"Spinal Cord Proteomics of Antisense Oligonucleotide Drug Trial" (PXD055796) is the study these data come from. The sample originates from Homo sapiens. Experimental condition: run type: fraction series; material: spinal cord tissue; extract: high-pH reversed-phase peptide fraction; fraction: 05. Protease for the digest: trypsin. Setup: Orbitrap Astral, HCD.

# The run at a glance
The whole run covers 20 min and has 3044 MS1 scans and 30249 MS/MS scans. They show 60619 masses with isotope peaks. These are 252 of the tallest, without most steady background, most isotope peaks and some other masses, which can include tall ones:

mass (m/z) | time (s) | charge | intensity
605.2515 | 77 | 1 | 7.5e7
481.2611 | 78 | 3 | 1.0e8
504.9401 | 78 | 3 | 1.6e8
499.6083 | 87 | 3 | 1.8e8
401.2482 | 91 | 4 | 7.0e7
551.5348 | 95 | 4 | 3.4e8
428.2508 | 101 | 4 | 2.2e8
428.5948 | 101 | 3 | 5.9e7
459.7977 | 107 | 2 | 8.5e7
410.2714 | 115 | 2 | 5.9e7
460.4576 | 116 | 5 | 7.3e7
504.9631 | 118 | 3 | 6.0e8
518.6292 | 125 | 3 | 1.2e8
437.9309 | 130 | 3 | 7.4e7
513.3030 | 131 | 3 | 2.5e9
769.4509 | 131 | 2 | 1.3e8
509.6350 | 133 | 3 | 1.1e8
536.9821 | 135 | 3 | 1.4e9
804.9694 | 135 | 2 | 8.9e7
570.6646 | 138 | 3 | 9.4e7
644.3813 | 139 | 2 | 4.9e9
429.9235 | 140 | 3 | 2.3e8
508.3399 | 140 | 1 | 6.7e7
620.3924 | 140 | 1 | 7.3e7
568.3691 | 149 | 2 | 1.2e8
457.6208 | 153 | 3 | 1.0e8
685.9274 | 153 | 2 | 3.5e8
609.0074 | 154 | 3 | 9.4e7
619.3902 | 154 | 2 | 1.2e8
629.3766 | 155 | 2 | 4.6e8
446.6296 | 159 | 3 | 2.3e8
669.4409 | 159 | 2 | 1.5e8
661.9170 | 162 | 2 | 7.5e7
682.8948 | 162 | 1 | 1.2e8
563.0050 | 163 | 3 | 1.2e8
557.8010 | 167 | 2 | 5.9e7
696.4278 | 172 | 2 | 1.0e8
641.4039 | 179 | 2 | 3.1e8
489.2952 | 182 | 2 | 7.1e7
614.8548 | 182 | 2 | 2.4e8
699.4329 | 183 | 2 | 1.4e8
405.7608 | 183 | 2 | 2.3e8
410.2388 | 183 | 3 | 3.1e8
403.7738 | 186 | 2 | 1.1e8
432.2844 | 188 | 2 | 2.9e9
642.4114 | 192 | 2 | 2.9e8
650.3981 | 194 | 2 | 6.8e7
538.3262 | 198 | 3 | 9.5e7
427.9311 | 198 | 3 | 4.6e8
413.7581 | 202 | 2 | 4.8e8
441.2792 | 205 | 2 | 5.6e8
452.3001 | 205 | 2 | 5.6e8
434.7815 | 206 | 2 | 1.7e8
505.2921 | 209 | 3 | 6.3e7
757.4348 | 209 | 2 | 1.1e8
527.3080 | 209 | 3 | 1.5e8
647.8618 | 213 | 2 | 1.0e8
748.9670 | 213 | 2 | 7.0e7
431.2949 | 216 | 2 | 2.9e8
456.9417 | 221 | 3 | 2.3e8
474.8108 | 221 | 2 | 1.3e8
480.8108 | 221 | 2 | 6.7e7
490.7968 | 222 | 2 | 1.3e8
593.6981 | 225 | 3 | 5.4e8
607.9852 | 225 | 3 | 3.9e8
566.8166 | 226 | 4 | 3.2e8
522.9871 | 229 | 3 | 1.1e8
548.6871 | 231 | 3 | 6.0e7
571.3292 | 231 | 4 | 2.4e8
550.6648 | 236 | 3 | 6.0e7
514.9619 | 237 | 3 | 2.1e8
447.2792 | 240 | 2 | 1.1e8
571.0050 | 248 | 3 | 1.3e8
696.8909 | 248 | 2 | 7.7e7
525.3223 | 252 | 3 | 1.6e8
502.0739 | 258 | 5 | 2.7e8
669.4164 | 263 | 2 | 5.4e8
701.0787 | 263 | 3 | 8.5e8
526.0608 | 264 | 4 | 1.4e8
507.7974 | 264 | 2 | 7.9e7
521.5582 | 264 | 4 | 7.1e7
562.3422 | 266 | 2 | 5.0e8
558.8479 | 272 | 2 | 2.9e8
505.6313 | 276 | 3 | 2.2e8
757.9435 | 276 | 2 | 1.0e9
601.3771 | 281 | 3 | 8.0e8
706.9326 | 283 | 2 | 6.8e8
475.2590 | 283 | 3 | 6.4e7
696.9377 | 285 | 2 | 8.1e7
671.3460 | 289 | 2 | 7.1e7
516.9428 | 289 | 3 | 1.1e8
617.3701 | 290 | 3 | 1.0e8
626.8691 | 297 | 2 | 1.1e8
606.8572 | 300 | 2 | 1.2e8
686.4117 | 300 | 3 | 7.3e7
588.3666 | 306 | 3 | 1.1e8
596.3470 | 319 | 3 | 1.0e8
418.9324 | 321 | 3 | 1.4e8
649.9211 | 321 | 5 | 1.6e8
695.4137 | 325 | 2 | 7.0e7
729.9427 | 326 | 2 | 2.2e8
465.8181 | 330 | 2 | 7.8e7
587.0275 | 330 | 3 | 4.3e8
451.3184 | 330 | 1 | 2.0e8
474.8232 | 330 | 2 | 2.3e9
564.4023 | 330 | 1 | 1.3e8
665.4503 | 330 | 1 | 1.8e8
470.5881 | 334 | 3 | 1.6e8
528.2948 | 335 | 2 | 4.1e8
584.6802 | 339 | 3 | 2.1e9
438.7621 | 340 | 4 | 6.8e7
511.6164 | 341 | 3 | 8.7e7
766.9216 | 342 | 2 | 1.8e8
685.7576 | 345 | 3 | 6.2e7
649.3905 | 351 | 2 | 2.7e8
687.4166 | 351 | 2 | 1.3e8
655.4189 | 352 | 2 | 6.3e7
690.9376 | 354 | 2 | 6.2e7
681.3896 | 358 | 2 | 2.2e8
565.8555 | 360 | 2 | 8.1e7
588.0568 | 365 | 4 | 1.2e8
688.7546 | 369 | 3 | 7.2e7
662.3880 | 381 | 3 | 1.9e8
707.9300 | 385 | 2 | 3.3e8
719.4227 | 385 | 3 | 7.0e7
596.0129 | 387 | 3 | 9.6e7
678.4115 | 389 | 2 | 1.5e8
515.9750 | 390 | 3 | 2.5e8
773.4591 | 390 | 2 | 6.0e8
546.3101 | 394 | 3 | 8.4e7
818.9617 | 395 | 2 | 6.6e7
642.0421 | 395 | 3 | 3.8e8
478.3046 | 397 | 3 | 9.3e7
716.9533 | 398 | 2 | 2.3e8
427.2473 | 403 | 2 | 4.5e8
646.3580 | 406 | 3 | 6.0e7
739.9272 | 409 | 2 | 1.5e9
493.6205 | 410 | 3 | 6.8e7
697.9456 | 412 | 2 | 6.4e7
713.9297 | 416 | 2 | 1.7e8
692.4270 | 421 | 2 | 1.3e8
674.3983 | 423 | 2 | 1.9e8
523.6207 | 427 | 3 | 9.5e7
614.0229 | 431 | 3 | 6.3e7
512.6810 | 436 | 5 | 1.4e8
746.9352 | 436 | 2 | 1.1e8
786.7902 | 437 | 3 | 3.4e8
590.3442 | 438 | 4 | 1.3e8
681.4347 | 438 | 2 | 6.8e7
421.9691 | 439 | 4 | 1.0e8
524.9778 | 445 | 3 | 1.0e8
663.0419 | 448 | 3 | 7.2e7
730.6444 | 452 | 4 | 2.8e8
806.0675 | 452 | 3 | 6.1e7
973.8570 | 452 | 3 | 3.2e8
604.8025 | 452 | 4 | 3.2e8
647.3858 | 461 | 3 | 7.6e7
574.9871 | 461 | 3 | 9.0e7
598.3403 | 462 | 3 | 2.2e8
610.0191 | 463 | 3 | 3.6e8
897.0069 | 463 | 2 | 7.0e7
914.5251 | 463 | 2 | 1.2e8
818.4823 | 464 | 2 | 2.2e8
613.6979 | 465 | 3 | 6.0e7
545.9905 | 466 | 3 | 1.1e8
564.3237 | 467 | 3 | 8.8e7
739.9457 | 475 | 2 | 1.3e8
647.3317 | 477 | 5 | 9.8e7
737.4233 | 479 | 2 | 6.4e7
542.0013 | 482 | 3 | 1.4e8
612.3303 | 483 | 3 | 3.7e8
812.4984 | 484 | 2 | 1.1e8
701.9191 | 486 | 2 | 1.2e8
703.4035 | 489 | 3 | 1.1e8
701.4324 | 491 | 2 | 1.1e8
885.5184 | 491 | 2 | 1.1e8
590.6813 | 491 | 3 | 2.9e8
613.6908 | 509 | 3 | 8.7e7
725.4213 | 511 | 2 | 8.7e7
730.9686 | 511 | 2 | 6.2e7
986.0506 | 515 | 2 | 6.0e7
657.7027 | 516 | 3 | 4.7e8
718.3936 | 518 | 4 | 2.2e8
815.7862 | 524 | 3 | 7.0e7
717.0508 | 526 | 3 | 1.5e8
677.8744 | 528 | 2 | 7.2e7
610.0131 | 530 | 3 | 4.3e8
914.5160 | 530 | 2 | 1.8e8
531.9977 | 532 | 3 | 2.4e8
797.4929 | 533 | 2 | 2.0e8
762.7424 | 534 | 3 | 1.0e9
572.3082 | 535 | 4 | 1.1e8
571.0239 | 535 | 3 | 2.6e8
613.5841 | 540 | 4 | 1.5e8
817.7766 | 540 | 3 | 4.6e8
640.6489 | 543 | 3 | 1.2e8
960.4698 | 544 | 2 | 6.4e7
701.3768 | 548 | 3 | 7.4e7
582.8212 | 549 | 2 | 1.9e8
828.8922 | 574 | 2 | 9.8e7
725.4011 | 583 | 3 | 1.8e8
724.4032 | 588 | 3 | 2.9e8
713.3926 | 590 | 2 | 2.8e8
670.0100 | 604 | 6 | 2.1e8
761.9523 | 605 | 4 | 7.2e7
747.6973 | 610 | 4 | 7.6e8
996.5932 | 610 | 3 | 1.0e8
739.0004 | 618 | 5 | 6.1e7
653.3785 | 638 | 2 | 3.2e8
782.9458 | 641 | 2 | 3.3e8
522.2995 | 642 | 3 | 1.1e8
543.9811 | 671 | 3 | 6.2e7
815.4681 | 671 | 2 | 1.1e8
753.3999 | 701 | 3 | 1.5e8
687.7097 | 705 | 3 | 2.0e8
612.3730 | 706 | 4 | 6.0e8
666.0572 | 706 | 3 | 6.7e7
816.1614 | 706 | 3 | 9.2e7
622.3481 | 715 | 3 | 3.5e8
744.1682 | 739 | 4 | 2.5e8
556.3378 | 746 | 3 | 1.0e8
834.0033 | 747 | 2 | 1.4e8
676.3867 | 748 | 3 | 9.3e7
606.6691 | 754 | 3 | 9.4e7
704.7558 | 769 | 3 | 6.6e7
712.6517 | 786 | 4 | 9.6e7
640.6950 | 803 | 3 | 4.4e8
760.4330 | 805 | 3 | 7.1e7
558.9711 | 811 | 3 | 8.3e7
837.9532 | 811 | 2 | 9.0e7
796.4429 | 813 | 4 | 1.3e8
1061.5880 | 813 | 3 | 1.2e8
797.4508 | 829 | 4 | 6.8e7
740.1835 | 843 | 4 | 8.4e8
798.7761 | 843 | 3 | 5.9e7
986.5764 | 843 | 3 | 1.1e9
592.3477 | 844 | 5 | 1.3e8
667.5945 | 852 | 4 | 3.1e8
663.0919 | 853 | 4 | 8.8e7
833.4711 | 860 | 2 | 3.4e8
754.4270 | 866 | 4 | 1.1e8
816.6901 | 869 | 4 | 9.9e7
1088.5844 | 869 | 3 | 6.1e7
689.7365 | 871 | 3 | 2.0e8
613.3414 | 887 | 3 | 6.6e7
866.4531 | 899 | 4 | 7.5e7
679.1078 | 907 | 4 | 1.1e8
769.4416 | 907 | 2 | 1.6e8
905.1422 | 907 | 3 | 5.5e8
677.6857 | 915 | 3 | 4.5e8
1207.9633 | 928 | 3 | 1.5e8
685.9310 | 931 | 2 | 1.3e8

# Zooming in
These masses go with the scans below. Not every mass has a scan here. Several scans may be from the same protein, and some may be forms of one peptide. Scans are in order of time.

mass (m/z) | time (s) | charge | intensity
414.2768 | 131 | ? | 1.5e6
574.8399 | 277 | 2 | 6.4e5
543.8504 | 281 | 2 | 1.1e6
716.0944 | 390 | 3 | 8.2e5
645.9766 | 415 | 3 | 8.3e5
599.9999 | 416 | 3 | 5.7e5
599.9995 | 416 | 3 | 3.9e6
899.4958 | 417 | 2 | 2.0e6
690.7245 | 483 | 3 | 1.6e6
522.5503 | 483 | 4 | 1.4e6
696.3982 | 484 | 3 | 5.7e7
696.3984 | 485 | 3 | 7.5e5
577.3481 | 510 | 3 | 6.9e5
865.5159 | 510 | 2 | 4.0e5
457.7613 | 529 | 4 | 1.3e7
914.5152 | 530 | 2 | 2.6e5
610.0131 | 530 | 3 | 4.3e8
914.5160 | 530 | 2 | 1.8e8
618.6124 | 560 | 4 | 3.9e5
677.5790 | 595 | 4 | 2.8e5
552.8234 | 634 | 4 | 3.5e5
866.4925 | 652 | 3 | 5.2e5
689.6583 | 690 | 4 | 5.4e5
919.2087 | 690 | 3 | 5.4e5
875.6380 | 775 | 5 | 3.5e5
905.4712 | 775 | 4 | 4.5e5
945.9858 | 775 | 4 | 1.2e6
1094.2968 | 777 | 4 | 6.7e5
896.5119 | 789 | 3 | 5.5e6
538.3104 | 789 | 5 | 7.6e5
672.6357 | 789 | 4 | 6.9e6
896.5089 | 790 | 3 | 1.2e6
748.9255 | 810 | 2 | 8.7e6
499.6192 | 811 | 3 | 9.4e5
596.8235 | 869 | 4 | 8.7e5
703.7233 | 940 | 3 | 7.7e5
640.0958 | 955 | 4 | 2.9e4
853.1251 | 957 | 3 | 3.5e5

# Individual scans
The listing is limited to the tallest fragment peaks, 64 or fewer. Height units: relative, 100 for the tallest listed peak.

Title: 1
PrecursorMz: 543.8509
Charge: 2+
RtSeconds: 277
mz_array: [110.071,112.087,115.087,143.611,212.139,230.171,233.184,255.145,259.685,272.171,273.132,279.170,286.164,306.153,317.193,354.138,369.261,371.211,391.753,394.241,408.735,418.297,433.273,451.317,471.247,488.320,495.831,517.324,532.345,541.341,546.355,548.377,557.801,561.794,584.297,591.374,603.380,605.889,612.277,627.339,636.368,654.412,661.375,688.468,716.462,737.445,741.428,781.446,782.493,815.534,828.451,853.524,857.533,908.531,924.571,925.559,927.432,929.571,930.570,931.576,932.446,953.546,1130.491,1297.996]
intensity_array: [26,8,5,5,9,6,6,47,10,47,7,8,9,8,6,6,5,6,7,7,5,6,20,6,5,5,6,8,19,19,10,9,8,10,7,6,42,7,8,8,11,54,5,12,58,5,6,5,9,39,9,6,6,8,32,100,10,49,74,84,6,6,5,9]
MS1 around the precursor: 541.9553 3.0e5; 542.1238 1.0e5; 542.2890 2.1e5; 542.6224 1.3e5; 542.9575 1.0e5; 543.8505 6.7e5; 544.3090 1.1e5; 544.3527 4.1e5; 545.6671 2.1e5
Fragment ions:
112.087,immonium R-NH3
255.145,y2-NH3
272.171,y2
433.273,b1
541.341,y5
546.355,b2
603.380,b3
688.468,a4
716.462,b4
815.534,b5
Candidate peptides: {"[TMTpro]-QLGLVPR": "90%"}

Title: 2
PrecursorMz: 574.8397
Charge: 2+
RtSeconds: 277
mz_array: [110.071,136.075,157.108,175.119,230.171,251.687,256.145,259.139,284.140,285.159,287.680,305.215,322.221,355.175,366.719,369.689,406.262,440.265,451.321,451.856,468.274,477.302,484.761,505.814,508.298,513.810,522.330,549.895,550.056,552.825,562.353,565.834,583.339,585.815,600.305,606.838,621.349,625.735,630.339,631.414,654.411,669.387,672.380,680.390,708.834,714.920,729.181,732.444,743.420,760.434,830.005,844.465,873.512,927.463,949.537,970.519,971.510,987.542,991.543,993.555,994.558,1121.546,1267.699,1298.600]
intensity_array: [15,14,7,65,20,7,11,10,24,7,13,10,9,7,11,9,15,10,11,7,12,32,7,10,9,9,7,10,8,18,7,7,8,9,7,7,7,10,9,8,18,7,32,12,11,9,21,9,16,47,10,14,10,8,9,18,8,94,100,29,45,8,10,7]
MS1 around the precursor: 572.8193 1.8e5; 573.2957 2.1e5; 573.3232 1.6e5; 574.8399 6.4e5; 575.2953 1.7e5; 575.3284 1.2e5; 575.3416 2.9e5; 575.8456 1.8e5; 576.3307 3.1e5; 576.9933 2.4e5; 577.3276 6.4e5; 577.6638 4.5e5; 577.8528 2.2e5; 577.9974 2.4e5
Fragment ions:
157.108,y1-H2O
175.119,y1
259.139,y2-NH3
305.215,intact tag
355.175,APW internal
406.262,b1
477.302,b2
565.834,precursor-H2O++
672.380,y5
743.420,y6
760.434,b4
873.512,b5
Candidate peptides: {"[TMTpro]-TAPWITR": "65%", "anything else": "35%"}

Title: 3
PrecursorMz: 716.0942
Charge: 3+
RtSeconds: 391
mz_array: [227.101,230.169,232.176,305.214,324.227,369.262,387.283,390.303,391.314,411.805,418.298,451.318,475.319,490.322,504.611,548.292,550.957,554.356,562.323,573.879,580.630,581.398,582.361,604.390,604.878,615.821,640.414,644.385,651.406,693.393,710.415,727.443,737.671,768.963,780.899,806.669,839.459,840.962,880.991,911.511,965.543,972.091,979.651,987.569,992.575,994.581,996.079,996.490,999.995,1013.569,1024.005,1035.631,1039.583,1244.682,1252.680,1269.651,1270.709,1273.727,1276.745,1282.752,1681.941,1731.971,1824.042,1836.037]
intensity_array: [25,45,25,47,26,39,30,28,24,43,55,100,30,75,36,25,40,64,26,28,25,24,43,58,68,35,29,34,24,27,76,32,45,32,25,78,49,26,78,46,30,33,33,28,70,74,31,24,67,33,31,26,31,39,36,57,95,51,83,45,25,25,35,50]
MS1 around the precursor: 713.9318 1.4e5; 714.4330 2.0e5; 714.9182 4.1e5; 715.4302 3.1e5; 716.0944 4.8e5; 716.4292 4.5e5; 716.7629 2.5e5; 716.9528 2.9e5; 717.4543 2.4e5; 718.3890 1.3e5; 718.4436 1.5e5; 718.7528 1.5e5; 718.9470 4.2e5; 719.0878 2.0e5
Fragment ions:
305.214,intact tag
369.262,b1++
451.318,y1
490.322,b3++
554.356,b4++
582.361,y2
604.878,b5++
693.393,y3-NH3
710.415,y3
839.459,y4
979.651,b3
1039.583,y6
Candidate peptides: {"[TMTpro]-K[TMTpro]LEQTVEQMK[TMTpro]": "99%"}

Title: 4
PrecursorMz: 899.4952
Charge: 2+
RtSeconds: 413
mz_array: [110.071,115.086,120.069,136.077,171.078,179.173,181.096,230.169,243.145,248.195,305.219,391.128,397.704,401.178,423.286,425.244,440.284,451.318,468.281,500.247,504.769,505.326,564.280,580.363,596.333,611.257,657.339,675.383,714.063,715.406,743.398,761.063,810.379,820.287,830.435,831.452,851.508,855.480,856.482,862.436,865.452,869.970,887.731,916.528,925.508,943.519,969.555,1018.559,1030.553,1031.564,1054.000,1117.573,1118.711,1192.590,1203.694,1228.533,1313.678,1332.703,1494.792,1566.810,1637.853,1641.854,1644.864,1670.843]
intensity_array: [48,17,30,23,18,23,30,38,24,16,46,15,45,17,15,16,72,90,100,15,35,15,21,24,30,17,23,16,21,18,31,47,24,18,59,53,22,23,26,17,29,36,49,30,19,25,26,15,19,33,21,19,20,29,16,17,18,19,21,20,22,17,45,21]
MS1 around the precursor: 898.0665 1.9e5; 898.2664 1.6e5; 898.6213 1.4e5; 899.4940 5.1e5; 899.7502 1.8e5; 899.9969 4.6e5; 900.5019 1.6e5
Fragment ions:
136.077,immonium Y
440.284,a1
451.318,y1
468.281,b1
580.363,y2
596.333,b2
657.339,y9-NH3++
715.406,a3
743.398,b3
830.435,b4
855.480,y5
925.508,b5-H2O
943.519,b5
1030.553,b6
1117.573,b7
1313.678,y9-NH3
Candidate peptides: {"[TMTpro]-YQFSLSSTEK[TMTpro]": "99%"}

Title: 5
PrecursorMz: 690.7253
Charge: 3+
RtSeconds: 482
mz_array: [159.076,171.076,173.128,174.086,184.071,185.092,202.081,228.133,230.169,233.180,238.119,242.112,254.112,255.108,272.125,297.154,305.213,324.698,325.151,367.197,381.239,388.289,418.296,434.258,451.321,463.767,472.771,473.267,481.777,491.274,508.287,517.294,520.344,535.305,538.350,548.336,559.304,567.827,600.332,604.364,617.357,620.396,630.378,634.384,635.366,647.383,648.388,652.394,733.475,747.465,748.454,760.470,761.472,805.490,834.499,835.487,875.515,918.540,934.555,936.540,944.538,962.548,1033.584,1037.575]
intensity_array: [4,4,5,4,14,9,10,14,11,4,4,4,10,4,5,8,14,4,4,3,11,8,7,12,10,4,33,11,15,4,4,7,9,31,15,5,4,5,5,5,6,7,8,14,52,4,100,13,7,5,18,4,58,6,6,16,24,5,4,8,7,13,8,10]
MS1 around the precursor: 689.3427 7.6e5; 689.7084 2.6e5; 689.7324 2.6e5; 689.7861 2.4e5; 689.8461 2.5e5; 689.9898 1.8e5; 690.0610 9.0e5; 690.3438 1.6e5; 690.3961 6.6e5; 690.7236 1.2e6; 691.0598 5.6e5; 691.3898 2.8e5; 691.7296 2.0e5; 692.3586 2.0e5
Fragment ions:
159.076,SA internal
174.086,NS-CO internal
184.071,NS-H2O internal
202.081,NS internal
228.133,LN internal
305.213,intact tag
434.258,b1
451.321,y1
517.294,b2-H2O
520.344,y2-H2O
535.305,b2
538.350,y2
617.357,y3-H2O
620.396,a3
630.378,b3-H2O
635.366,y3
648.388,b3
733.475,a4
748.454,y4
761.472,b4
835.487,y5
875.515,b5
934.555,a6
936.540,y6
944.538,b6-H2O
962.548,b6
1033.584,b7
1037.575,y7
Candidate peptides: {"[TMTpro]-ETLLNSATTSLN[Ammonia-loss]SK[TMTpro]": "70%", "anything else": "30%"}

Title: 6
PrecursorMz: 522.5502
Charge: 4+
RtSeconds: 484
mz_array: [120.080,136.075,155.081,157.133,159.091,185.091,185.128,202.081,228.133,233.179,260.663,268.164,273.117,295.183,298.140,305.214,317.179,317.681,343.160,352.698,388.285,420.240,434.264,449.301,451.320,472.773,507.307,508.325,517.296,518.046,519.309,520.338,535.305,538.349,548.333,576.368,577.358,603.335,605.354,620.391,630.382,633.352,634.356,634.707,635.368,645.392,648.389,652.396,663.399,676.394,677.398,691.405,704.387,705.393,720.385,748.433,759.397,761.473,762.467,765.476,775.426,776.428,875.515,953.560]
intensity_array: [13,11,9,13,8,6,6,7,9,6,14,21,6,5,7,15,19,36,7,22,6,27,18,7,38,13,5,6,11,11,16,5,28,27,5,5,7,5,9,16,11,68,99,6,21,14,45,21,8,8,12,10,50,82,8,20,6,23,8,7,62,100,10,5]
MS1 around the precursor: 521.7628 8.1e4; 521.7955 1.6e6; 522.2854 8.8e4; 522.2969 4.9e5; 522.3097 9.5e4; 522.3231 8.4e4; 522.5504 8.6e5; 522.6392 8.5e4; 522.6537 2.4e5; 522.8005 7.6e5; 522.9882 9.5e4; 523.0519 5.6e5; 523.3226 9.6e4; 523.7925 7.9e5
Fragment ions:
273.117,NSA internal
305.214,intact tag
451.320,y1
507.307,a2
517.296,b2-H2O
518.046,precursor-H2O++++
520.338,y2-H2O
535.305,b2
538.349,y2
620.391,a3
630.382,b3-H2O
635.368,y3-NH3
648.389,b3
652.396,y3
761.473,b4
765.476,y4
875.515,b5
953.560,y6
Candidate peptides: {"[TMTpro]-ETLLNSATTSLNSK[TMTpro]": "99%"}

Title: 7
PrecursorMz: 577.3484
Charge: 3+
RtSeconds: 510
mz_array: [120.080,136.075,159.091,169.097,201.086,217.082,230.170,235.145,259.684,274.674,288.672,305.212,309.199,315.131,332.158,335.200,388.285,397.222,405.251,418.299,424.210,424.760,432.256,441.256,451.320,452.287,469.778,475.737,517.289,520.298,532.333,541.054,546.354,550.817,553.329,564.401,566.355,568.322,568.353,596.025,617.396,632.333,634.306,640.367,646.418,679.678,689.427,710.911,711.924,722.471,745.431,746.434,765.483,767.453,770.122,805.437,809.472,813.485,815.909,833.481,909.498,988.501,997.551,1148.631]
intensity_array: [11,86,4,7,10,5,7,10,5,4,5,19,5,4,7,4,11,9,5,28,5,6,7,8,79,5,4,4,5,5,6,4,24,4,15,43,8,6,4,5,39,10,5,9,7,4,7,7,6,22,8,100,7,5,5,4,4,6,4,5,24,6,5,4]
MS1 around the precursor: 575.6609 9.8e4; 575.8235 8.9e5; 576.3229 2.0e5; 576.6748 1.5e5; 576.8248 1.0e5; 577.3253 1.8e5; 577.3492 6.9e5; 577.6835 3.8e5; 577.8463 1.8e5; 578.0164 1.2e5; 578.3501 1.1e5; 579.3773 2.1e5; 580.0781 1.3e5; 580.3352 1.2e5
Fragment ions:
136.075,immonium Y
201.086,AE internal
305.212,intact tag
418.299,b1
451.320,y1
546.354,b2
564.401,y2
617.396,b3
722.471,y4
746.434,b4
909.498,b5
1148.631,b8-H2O
Candidate peptides: {"[TMTpro]-IQAEYVSALK[TMTpro]": "99%"}

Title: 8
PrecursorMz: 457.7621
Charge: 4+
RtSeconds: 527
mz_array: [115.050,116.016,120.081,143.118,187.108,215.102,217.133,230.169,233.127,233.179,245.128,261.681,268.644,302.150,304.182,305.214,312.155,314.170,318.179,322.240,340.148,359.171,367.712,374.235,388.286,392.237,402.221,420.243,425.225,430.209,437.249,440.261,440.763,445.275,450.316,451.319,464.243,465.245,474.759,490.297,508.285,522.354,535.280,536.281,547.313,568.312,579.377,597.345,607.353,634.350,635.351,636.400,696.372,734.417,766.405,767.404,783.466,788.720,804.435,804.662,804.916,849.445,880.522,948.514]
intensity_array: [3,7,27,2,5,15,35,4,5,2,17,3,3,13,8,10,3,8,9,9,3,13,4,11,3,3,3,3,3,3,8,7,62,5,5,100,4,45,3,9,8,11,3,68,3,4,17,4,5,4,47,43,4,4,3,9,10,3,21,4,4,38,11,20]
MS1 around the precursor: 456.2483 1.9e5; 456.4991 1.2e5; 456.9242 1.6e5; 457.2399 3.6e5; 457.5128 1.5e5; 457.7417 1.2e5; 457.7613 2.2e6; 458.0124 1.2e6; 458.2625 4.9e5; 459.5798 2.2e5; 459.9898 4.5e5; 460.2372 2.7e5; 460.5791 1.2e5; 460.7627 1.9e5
Fragment ions:
115.050,GG internal
120.081,immonium F
187.108,VD-CO internal
215.102,VD internal
217.133,PF-CO internal
245.128,PF internal
261.681,y2++
302.150,PFG internal
305.214,intact tag
312.155,DVP internal
314.170,VVD internal
359.171,PFGG internal
392.237,y5++
430.209,PFGGA internal
437.249,a1
440.763,y6++
451.319,y1
465.245,b1
490.297,y7++
508.285,a2
522.354,y2
536.281,b2
579.377,y3
597.345,y9++
607.353,a3
635.351,b3
636.400,y4
734.417,b4
783.466,y5
849.445,b5
880.522,y6
948.514,b6
Candidate peptides: {"[TMTpro]-C[Carbamidomethyl]AVVDVPFGGAK[TMTpro]": "99%"}

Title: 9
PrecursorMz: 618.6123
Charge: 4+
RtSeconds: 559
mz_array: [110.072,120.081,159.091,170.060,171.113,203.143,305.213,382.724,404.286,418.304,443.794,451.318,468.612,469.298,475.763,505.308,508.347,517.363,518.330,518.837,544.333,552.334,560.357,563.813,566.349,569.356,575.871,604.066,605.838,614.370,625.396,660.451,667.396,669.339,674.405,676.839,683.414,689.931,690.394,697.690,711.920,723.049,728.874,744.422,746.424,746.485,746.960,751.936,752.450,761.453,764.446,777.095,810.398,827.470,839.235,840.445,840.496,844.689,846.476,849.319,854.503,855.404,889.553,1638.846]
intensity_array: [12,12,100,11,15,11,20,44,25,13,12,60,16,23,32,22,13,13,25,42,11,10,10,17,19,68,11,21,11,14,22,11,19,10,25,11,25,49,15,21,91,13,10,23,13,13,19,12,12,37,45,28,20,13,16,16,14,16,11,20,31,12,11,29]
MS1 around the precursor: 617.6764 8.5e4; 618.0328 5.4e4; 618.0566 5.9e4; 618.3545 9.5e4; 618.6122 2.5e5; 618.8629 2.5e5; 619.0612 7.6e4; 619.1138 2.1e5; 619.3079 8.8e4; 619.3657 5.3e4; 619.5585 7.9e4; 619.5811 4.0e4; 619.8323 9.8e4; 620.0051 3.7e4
Fragment ions:
159.091,immonium W
305.213,intact tag
382.724,y4++
451.318,y1
469.298,b3++
475.763,y5++
518.837,b4++
560.357,b5-H2O++
566.349,y2
569.356,b5++
667.396,y3
674.405,b7-H2O++
683.414,b7++
711.920,b8++
746.424,y4-H2O
752.450,b9-H2O++
761.453,b9++
764.446,y4
854.503,b10++
Candidate peptides: {"[TMTpro]-K[TMTpro]AEVTLDGVWPTDK[TMTpro]": "99%"}

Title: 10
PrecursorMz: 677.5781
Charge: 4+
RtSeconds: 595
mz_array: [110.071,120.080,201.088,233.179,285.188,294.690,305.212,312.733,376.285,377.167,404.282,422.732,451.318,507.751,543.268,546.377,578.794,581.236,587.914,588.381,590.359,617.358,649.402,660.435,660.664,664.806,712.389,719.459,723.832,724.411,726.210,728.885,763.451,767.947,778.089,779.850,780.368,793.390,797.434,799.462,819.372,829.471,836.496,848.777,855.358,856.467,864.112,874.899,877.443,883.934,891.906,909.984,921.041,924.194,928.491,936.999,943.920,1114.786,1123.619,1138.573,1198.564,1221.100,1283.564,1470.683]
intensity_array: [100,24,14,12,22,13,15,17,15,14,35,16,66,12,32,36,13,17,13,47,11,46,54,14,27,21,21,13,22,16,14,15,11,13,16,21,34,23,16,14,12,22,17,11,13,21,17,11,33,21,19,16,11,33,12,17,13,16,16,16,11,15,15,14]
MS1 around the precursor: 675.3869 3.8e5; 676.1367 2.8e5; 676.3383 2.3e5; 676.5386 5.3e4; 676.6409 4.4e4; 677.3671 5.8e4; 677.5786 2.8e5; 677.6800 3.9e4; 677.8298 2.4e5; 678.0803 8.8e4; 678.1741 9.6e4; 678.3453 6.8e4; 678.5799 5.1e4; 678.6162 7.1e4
Fragment ions:
110.071,immonium H
120.080,immonium F
294.690,y2++
305.212,intact tag
451.318,y1
507.751,b6++
543.268,b7++
588.381,y2
617.358,b3
664.806,b9-NH3++
723.832,b10++
836.496,y4
877.443,b5
1198.564,b8-H2O
Candidate peptides: {"[TMTpro]-PSQMEHAMETMM[Oxidation]FTFHK[TMTpro]": "50%", "[TMTpro]-PSQMEHAMETM[Oxidation]MFTFHK[TMTpro]": "45%"}
The site of the modification is ambiguous.

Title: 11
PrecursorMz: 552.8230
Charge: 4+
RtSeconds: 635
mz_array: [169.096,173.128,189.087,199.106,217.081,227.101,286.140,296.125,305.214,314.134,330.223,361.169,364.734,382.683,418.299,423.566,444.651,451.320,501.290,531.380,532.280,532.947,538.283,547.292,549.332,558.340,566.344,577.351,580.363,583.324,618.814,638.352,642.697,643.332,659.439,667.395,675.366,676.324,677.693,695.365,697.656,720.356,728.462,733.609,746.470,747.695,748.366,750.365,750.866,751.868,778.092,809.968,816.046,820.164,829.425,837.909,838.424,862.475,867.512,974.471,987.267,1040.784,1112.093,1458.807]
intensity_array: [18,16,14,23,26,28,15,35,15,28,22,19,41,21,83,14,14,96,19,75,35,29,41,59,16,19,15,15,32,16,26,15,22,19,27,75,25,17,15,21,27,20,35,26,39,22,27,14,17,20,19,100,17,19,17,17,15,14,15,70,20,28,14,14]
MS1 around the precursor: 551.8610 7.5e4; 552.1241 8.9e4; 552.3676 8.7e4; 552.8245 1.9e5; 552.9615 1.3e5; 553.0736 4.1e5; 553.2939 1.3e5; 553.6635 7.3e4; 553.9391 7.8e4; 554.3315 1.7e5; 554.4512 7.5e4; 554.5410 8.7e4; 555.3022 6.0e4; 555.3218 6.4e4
Fragment ions:
296.125,PES-H2O internal
305.214,intact tag
314.134,PES internal
418.299,b1
451.320,y1
531.380,b2
580.363,y2
659.439,b3
667.395,y3
675.366,y10++
728.462,b4-H2O
746.470,b4
867.512,y5
Candidate peptides: {"[TMTpro]-LLQSIGQAPESISEK[TMTpro]": "99%"}

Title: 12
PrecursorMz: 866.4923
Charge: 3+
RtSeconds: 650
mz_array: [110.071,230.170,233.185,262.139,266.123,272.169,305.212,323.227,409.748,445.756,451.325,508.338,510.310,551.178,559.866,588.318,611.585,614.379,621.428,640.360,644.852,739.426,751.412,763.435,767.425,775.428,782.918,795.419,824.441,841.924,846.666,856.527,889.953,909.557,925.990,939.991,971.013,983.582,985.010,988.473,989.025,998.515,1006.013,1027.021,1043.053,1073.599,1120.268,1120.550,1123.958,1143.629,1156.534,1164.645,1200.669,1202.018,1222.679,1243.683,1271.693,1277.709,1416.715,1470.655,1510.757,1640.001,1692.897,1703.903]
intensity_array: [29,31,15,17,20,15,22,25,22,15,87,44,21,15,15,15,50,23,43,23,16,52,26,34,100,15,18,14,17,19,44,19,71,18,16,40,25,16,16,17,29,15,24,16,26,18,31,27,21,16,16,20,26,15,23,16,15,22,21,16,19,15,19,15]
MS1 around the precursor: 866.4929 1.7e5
Fragment ions:
305.212,intact tag
451.325,y1
508.338,y2
621.428,y3
640.360,b3
739.426,b4
889.953,b10++
989.025,b12++
1073.599,y14++
1164.645,y8
Candidate peptides: {"[TMTpro]-FSTVFK[TMTpro]DDDDVVIGK[TMTpro]": "99%"}

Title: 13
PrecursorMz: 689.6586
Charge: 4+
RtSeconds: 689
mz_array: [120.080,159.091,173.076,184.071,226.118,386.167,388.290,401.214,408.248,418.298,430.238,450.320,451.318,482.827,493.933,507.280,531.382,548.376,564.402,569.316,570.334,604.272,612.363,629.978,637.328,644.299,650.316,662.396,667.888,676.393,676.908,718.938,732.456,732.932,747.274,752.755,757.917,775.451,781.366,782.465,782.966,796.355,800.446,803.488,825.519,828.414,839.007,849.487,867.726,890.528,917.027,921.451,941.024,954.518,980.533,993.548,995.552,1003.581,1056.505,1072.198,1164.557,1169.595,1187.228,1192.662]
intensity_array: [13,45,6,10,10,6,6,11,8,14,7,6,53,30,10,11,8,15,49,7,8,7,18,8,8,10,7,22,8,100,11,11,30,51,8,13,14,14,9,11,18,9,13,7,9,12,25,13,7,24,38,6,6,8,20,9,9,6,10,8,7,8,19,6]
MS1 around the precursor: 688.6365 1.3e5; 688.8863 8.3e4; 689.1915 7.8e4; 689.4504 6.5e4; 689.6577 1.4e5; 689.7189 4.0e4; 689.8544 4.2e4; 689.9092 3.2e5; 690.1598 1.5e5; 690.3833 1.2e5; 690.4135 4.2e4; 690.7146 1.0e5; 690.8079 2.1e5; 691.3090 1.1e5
Fragment ions:
159.091,immonium W
451.318,y1
482.827,b3++
564.402,y2
612.363,b6++
667.888,b7-NH3++
676.393,b7++
732.932,b8++
782.465,b9++
782.966,b9++ M+1
839.007,b10++
980.533,y5
1003.581,b13++
Candidate peptides: {"[TMTpro]-K[TMTpro]VQSDGQIVLVDDWIK[TMTpro]": "99%"}

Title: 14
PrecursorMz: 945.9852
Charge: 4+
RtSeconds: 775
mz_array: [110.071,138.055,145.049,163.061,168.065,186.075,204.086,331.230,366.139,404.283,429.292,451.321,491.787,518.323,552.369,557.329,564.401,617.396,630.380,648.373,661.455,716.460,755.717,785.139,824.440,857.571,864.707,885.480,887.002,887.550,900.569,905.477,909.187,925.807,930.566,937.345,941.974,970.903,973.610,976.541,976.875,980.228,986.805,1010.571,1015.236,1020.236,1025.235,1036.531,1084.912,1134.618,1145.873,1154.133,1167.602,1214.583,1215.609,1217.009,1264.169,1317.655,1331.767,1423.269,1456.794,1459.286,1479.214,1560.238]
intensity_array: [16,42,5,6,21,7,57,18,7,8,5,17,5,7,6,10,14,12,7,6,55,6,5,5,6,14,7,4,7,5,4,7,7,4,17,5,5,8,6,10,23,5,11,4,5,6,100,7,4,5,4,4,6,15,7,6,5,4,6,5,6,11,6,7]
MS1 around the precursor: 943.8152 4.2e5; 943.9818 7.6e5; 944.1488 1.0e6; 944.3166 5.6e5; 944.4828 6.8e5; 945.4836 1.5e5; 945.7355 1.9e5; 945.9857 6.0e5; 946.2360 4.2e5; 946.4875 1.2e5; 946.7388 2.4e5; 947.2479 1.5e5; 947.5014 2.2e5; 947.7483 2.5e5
Fragment ions:
110.071,immonium H
138.055,HexNAc fragment oxonium
168.065,HexNAc-2H2O oxonium
186.075,HexNAc-H2O oxonium
204.086,HexNAc oxonium
331.230,y3++
366.139,HexHexNAc oxonium
404.283,b1
429.292,y5++
451.321,y1
518.323,b2
564.401,y2
617.396,b3
648.373,y8++
661.455,y3
716.460,b4
857.571,y5
864.707,Y4++++
909.187,Y0+++
976.875,Y1+++
1331.767,b10
Candidate peptides: {"[TMTpro]-VNVVNSTLAEVHWDPVPLK[TMTpro] plus an N-glycan near 1054 Da; its composition is open, taking the precursor as the M+1 isotope peak": "90%"}

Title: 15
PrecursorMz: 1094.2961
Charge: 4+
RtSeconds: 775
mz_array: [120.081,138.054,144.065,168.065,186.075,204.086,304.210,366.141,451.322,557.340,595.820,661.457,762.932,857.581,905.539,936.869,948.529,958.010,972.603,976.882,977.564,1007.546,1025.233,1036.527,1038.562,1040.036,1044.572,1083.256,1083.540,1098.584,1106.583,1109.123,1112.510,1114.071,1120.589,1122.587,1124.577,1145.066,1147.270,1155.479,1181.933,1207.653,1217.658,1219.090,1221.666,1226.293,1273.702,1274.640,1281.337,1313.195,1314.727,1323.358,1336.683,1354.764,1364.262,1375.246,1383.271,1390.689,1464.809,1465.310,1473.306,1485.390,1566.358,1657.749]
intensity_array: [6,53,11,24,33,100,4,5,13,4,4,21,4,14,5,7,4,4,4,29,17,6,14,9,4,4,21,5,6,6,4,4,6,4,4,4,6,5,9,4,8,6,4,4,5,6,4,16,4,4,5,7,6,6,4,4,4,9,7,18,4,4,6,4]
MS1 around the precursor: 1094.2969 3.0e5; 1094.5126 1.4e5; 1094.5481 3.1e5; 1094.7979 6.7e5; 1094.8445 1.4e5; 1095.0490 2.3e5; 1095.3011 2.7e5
Fragment ions:
138.054,HexNAc fragment oxonium
144.065,HexNAc fragment oxonium
168.065,HexNAc-2H2O oxonium
186.075,HexNAc-H2O oxonium
204.086,HexNAc oxonium
366.141,HexHexNAc oxonium
451.322,y1
661.457,y3
857.581,y5
948.529,y14++
972.603,y6
976.882,Y1+++
1044.572,Y2+++
1098.584,Y3+++
1314.727,b10-NH3
1464.809,Y1++
1465.310,Y1++ M+1
1566.358,Y2++
Candidate peptides: {"[TMTpro]-VNVVNSTLAEVHWDPVPLK[TMTpro] with an N-glycan of about 1648 Da, composition not settled, taking the precursor as the M+1 isotope peak": "90%"}

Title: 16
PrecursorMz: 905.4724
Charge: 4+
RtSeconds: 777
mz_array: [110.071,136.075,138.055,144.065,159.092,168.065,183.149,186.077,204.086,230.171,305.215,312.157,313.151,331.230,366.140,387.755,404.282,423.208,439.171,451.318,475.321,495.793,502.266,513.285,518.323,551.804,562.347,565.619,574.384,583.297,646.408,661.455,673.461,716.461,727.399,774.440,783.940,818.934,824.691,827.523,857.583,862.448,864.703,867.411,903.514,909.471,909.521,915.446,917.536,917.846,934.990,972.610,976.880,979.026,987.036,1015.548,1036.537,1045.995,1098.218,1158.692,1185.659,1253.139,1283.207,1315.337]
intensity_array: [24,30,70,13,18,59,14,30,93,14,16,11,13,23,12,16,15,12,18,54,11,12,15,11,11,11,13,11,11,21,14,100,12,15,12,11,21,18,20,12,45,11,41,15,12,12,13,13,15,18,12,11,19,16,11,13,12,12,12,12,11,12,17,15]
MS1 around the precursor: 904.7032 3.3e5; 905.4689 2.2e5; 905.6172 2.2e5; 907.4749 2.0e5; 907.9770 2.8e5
Fragment ions:
110.071,immonium H
138.055,HexNAc fragment oxonium
144.065,HexNAc fragment oxonium
159.092,immonium W
168.065,HexNAc-2H2O oxonium
186.077,HexNAc-H2O oxonium
204.086,HexNAc oxonium
305.215,intact tag
312.157,DPV internal
331.230,y3++
366.140,HexHexNAc oxonium
404.282,b1
439.171,HWD internal
451.318,y1
518.323,b2
661.455,y3
716.461,b4
857.583,y5
864.703,Y4++++
917.536,b6
934.990,b14++
972.610,y6
976.880,Y1+++
1158.692,y7
Candidate peptides: {"[TMTpro]-VNVVN[Glycan:HexNAc2Hex3]STLAEVHWDPVPLK[TMTpro] via the M+1 peak": "90%"}

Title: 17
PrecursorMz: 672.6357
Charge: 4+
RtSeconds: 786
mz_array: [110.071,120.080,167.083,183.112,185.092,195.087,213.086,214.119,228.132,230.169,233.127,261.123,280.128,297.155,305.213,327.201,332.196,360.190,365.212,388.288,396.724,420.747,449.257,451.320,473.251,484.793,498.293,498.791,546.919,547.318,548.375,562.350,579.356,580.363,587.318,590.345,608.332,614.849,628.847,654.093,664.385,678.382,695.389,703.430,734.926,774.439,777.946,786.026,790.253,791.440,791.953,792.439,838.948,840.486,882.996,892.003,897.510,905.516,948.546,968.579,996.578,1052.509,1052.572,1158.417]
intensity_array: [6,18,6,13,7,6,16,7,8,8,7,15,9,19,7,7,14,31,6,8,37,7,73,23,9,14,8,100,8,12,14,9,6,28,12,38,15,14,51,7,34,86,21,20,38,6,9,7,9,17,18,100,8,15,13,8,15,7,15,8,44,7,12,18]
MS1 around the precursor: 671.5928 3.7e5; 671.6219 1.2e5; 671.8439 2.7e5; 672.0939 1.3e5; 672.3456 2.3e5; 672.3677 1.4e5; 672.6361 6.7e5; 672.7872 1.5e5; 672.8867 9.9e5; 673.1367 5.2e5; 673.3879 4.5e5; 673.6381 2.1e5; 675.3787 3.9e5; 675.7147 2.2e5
Fragment ions:
110.071,immonium H
185.092,PD-CO internal
195.087,HG internal
213.086,PD internal
214.119,NV internal
228.132,IN internal
233.127,PY-CO internal
261.123,PY internal
305.213,intact tag
327.201,VIN internal
360.190,VPY internal
396.724,y4++
420.747,b5++
449.257,b6++
451.320,y1
498.791,b7++
547.318,b8++
562.350,a3
580.363,y2
587.318,PYVIN internal
590.345,b3
628.847,b9++
678.382,b10++
695.389,y3
703.430,b4
734.926,b11++
791.953,b12++
792.439,y4
840.486,b5
882.996,b14-H2O++
892.003,b14++
897.510,b6
905.516,y5
948.546,b15++
968.579,a7
996.578,b7
Candidate peptides: {"[TMTpro]-GIDIHGVPYVINVTLPDEK[TMTpro]": "99%"}

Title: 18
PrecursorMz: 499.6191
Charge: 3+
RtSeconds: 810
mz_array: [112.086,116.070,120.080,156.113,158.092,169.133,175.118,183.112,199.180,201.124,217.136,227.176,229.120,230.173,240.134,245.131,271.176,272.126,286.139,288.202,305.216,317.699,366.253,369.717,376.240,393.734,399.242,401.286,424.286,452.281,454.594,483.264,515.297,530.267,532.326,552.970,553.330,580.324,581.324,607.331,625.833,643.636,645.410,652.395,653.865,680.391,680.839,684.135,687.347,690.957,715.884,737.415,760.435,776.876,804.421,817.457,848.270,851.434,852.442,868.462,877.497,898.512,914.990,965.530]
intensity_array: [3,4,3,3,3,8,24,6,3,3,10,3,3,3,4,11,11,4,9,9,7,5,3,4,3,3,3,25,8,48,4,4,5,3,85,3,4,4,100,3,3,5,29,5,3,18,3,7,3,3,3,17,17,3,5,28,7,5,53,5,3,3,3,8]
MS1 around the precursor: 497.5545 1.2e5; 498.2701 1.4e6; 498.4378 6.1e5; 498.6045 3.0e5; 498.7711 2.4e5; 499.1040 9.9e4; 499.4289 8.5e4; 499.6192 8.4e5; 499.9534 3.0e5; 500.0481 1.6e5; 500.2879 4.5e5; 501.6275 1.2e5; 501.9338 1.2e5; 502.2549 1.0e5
Fragment ions:
112.086,immonium R-NH3
120.080,immonium F
158.092,y1-NH3
175.118,y1
199.180,LI-CO internal
217.136,IM-CO internal
227.176,LI internal
245.131,IM internal
271.176,y2-NH3
272.126,VGD internal
286.139,EVG internal
288.202,y2
305.216,intact tag
401.286,y3
424.286,a1
452.281,b1
515.297,y4-NH3
532.326,y4
553.330,a2
581.324,b2
645.410,y5
652.395,a3
680.391,b3
737.415,b4
760.435,y6
817.457,y7
852.442,b5
898.512,y8-H2O
965.530,b6
Candidate peptides: {"[TMTpro]-FEVGDIMLIR": "99%"}

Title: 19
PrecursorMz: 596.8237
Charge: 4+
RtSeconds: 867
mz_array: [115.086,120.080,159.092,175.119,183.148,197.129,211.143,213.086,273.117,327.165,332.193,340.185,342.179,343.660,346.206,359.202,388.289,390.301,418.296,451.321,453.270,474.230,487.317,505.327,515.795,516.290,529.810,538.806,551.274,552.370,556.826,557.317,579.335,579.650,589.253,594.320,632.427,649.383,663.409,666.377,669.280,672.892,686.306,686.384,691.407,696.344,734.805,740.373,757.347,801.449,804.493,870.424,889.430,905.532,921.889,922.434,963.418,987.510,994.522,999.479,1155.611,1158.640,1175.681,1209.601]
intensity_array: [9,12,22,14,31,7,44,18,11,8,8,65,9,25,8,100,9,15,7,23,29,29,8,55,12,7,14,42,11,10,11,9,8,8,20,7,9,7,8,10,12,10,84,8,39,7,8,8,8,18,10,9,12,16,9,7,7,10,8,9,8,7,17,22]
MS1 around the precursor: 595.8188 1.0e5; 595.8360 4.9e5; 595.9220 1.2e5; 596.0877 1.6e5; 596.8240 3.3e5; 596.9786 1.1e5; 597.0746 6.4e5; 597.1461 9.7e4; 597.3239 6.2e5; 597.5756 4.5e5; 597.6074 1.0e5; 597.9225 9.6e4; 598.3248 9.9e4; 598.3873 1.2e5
Fragment ions:
159.092,immonium W
175.119,y1
183.148,PI-CO internal
197.129,VP internal
211.143,PI internal
213.086,PD internal
273.117,TNG internal
340.185,PIE internal
342.179,y3-NH3
343.660,y6++
359.202,y3
390.301,a1
418.296,b1
453.270,PIEI internal
474.230,y4
487.317,b2-H2O
505.327,b2
589.253,y5
663.409,a3
669.280,y6-NH3
686.306,y6
691.407,b3
740.373,y14++
757.347,y7
804.493,b4
870.424,y8
905.532,b5
999.479,y9
1158.640,b8-NH3
1175.681,b8
1209.601,y11
Candidate peptides: {"[TMTpro]-ISWLTNGVPIEIAPDDPSR": "99%"}

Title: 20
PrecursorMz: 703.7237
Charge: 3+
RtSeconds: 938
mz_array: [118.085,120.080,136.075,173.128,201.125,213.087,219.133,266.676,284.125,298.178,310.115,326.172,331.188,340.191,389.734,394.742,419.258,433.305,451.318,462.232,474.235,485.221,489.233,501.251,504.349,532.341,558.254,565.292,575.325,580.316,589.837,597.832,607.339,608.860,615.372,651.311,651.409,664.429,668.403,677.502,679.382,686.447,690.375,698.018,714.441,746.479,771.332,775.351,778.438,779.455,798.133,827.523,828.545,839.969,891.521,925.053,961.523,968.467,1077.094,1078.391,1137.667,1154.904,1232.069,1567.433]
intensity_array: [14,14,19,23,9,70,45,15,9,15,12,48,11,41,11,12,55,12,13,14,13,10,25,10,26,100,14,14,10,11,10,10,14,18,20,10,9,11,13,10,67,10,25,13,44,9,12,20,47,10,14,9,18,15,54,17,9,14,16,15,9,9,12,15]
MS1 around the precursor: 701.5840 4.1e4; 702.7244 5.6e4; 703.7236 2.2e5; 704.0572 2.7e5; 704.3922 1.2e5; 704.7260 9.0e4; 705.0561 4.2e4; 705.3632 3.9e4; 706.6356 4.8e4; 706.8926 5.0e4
Fragment ions:
118.085,y1
136.075,immonium Y
201.125,y2-H2O
219.133,y2
326.172,IPD internal
419.258,b1
462.232,YLNA internal
489.233,PDLY internal
504.349,a2
532.341,b2
615.372,b3-CH4SO
679.382,b3
714.441,b4-CH4SO
778.438,b4
827.523,b5-CH4SO
891.521,b5
Candidate peptides: {"[TMTpro]-NIM[Oxidation]VIPDLYLNAGGVTV": "90%"}

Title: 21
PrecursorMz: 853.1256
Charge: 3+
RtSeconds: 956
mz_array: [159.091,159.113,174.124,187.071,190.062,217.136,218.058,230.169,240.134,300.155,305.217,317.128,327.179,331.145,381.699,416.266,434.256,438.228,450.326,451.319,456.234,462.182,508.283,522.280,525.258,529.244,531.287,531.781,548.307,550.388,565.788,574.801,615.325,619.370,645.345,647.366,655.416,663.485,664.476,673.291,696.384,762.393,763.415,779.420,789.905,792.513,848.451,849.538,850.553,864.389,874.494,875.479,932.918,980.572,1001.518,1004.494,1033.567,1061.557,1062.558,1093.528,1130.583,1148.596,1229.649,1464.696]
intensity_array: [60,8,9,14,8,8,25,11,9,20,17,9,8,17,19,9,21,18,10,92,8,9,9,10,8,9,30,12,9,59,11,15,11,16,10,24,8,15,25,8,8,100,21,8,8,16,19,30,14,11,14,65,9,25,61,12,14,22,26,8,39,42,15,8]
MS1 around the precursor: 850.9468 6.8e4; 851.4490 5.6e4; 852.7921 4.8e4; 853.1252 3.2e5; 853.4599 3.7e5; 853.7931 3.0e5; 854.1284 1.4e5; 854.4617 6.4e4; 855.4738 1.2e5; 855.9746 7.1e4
Fragment ions:
159.091,immonium W
187.071,GE internal
190.062,GC[Carbamidomethyl]-CO internal
218.058,GC[Carbamidomethyl] internal
300.155,GEL internal
305.217,intact tag
317.128,VGC[Carbamidomethyl] internal
331.145,GC[Carbamidomethyl]I internal
416.266,y5-H2O++
434.256,b1
451.319,y1
462.182,GC[Carbamidomethyl]IM internal
550.388,y2
619.370,a3
647.366,b3
696.384,y10-H2O++
762.393,b4
792.513,y4
849.538,y5
875.479,b5
980.572,y6
1033.567,a6
1061.557,b6
1062.558,y16++
1130.583,b7-H2O
1148.596,b7
1229.649,b8-H2O
1464.696,b10
Candidate peptides: {"[TMTpro]-ENVDIWSVGC[Carbamidomethyl]IMGELVK[TMTpro]": "99%"}

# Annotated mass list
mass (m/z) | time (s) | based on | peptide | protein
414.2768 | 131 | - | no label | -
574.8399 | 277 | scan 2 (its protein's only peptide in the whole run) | [TMTpro]-TAPWITR (uncertain) | LILRA1, if the peptide is right (rests on one peptide)
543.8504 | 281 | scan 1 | [TMTpro]-QLGLVPR | NUP98 (or a close relative)
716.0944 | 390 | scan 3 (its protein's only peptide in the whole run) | [TMTpro]-K[TMTpro]LEQTVEQMK[TMTpro] | CALCOCO2 (rests on one peptide)
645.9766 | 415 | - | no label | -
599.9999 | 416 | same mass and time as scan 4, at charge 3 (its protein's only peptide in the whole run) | [TMTpro]-YQFSLSSTEK[TMTpro] | ERAP1 (rests on one peptide)
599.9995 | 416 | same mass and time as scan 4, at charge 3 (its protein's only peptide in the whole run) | [TMTpro]-YQFSLSSTEK[TMTpro] | ERAP1 (rests on one peptide)
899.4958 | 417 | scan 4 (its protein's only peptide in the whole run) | [TMTpro]-YQFSLSSTEK[TMTpro] | ERAP1 (rests on one peptide)
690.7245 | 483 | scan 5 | [TMTpro]-ETLLNSATTSLN[Ammonia-loss]SK[TMTpro] (uncertain) | CCT4, if the peptide is right
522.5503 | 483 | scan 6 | [TMTpro]-ETLLNSATTSLNSK[TMTpro] | CCT4
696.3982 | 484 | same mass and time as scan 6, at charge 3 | [TMTpro]-ETLLNSATTSLNSK[TMTpro] | CCT4
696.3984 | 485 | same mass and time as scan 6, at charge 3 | [TMTpro]-ETLLNSATTSLNSK[TMTpro] | CCT4
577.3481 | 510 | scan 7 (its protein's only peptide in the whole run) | [TMTpro]-IQAEYVSALK[TMTpro] | MMAA (rests on one peptide)
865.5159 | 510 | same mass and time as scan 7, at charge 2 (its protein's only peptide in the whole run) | [TMTpro]-IQAEYVSALK[TMTpro] | MMAA (rests on one peptide)
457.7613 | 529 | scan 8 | [TMTpro]-C[Carbamidomethyl]AVVDVPFGGAK[TMTpro] | GLUD1 (or a close relative)
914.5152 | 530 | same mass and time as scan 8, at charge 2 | [TMTpro]-C[Carbamidomethyl]AVVDVPFGGAK[TMTpro] | GLUD1 (or a close relative)
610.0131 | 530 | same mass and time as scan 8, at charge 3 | [TMTpro]-C[Carbamidomethyl]AVVDVPFGGAK[TMTpro] | GLUD1 (or a close relative)
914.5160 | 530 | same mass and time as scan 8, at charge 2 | [TMTpro]-C[Carbamidomethyl]AVVDVPFGGAK[TMTpro] | GLUD1 (or a close relative)
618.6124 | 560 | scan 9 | [TMTpro]-K[TMTpro]AEVTLDGVWPTDK[TMTpro] | NUP98
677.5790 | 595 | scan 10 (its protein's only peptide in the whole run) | [TMTpro]-PSQMEHAMETMM[Oxidation]FTFHK[TMTpro] (site uncertain) | S100A10 (rests on one peptide)
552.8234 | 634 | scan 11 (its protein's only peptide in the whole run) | [TMTpro]-LLQSIGQAPESISEK[TMTpro] | NAE1 (rests on one peptide)
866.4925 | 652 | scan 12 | [TMTpro]-FSTVFK[TMTpro]DDDDVVIGK[TMTpro] | ARPC2
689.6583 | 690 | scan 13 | [TMTpro]-K[TMTpro]VQSDGQIVLVDDWIK[TMTpro] | DHX9
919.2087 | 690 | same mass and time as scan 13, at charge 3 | [TMTpro]-K[TMTpro]VQSDGQIVLVDDWIK[TMTpro] | DHX9
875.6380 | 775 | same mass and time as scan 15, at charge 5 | [TMTpro]-VNVVNSTLAEVHWDPVPLK[TMTpro], glycosylated (about 1648 Da of glycan, composition uncertain), taking the precursor as the M+1 isotope peak | NRCAM
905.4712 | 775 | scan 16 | [TMTpro]-VNVVN[Glycan:HexNAc2Hex3]STLAEVHWDPVPLK[TMTpro] via the M+1 peak | NRCAM
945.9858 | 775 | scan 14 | [TMTpro]-VNVVNSTLAEVHWDPVPLK[TMTpro] carrying about 1054 Da of N-glycan of unsettled composition, taking the precursor as the M+1 isotope peak | NRCAM
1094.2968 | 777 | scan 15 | [TMTpro]-VNVVNSTLAEVHWDPVPLK[TMTpro] plus an N-glycan near 1648 Da; its composition is open, taking the precursor as the M+1 isotope peak | NRCAM
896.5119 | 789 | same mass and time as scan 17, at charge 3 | [TMTpro]-GIDIHGVPYVINVTLPDEK[TMTpro] | DDX1
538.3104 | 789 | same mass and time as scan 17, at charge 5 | [TMTpro]-GIDIHGVPYVINVTLPDEK[TMTpro] | DDX1
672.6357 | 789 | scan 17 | [TMTpro]-GIDIHGVPYVINVTLPDEK[TMTpro] | DDX1
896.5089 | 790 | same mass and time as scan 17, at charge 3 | [TMTpro]-GIDIHGVPYVINVTLPDEK[TMTpro] | DDX1
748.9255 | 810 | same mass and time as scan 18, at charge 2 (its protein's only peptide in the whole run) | [TMTpro]-FEVGDIMLIR | PNP (rests on one peptide)
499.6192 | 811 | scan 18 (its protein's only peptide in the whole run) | [TMTpro]-FEVGDIMLIR | PNP (rests on one peptide)
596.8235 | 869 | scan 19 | [TMTpro]-ISWLTNGVPIEIAPDDPSR | NRCAM
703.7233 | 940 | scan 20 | [TMTpro]-NIM[Oxidation]VIPDLYLNAGGVTV | GLUD1
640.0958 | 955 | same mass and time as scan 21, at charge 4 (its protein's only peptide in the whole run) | [TMTpro]-ENVDIWSVGC[Carbamidomethyl]IMGELVK[TMTpro] | MAPK9 (rests on one peptide)
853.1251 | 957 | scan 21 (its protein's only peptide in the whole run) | [TMTpro]-ENVDIWSVGC[Carbamidomethyl]IMGELVK[TMTpro] | MAPK9 (rests on one peptide)

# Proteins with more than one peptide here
- Scans 1 and 9: 2 peptides of Nuclear pore complex protein Nup98-Nup96 (NUP98, P52948). These scans cover residues 818-831 and 1114-1120 of its 1817 residues. 1 of the peptides could also come from a close relative.
- Scans 8 and 20: 2 peptides of Glutamate dehydrogenase 1, mitochondrial (GLUD1, P00367). These scans cover residues 172-183 and 421-437 of its 558 residues. 1 of the peptides could also come from a close relative.
- Scans 14, 15, 16 and 19: 2 peptides of Neuronal cell adhesion molecule (NRCAM, Q92823). These scans cover residues 392-410 and 854-872 of its 1304 residues.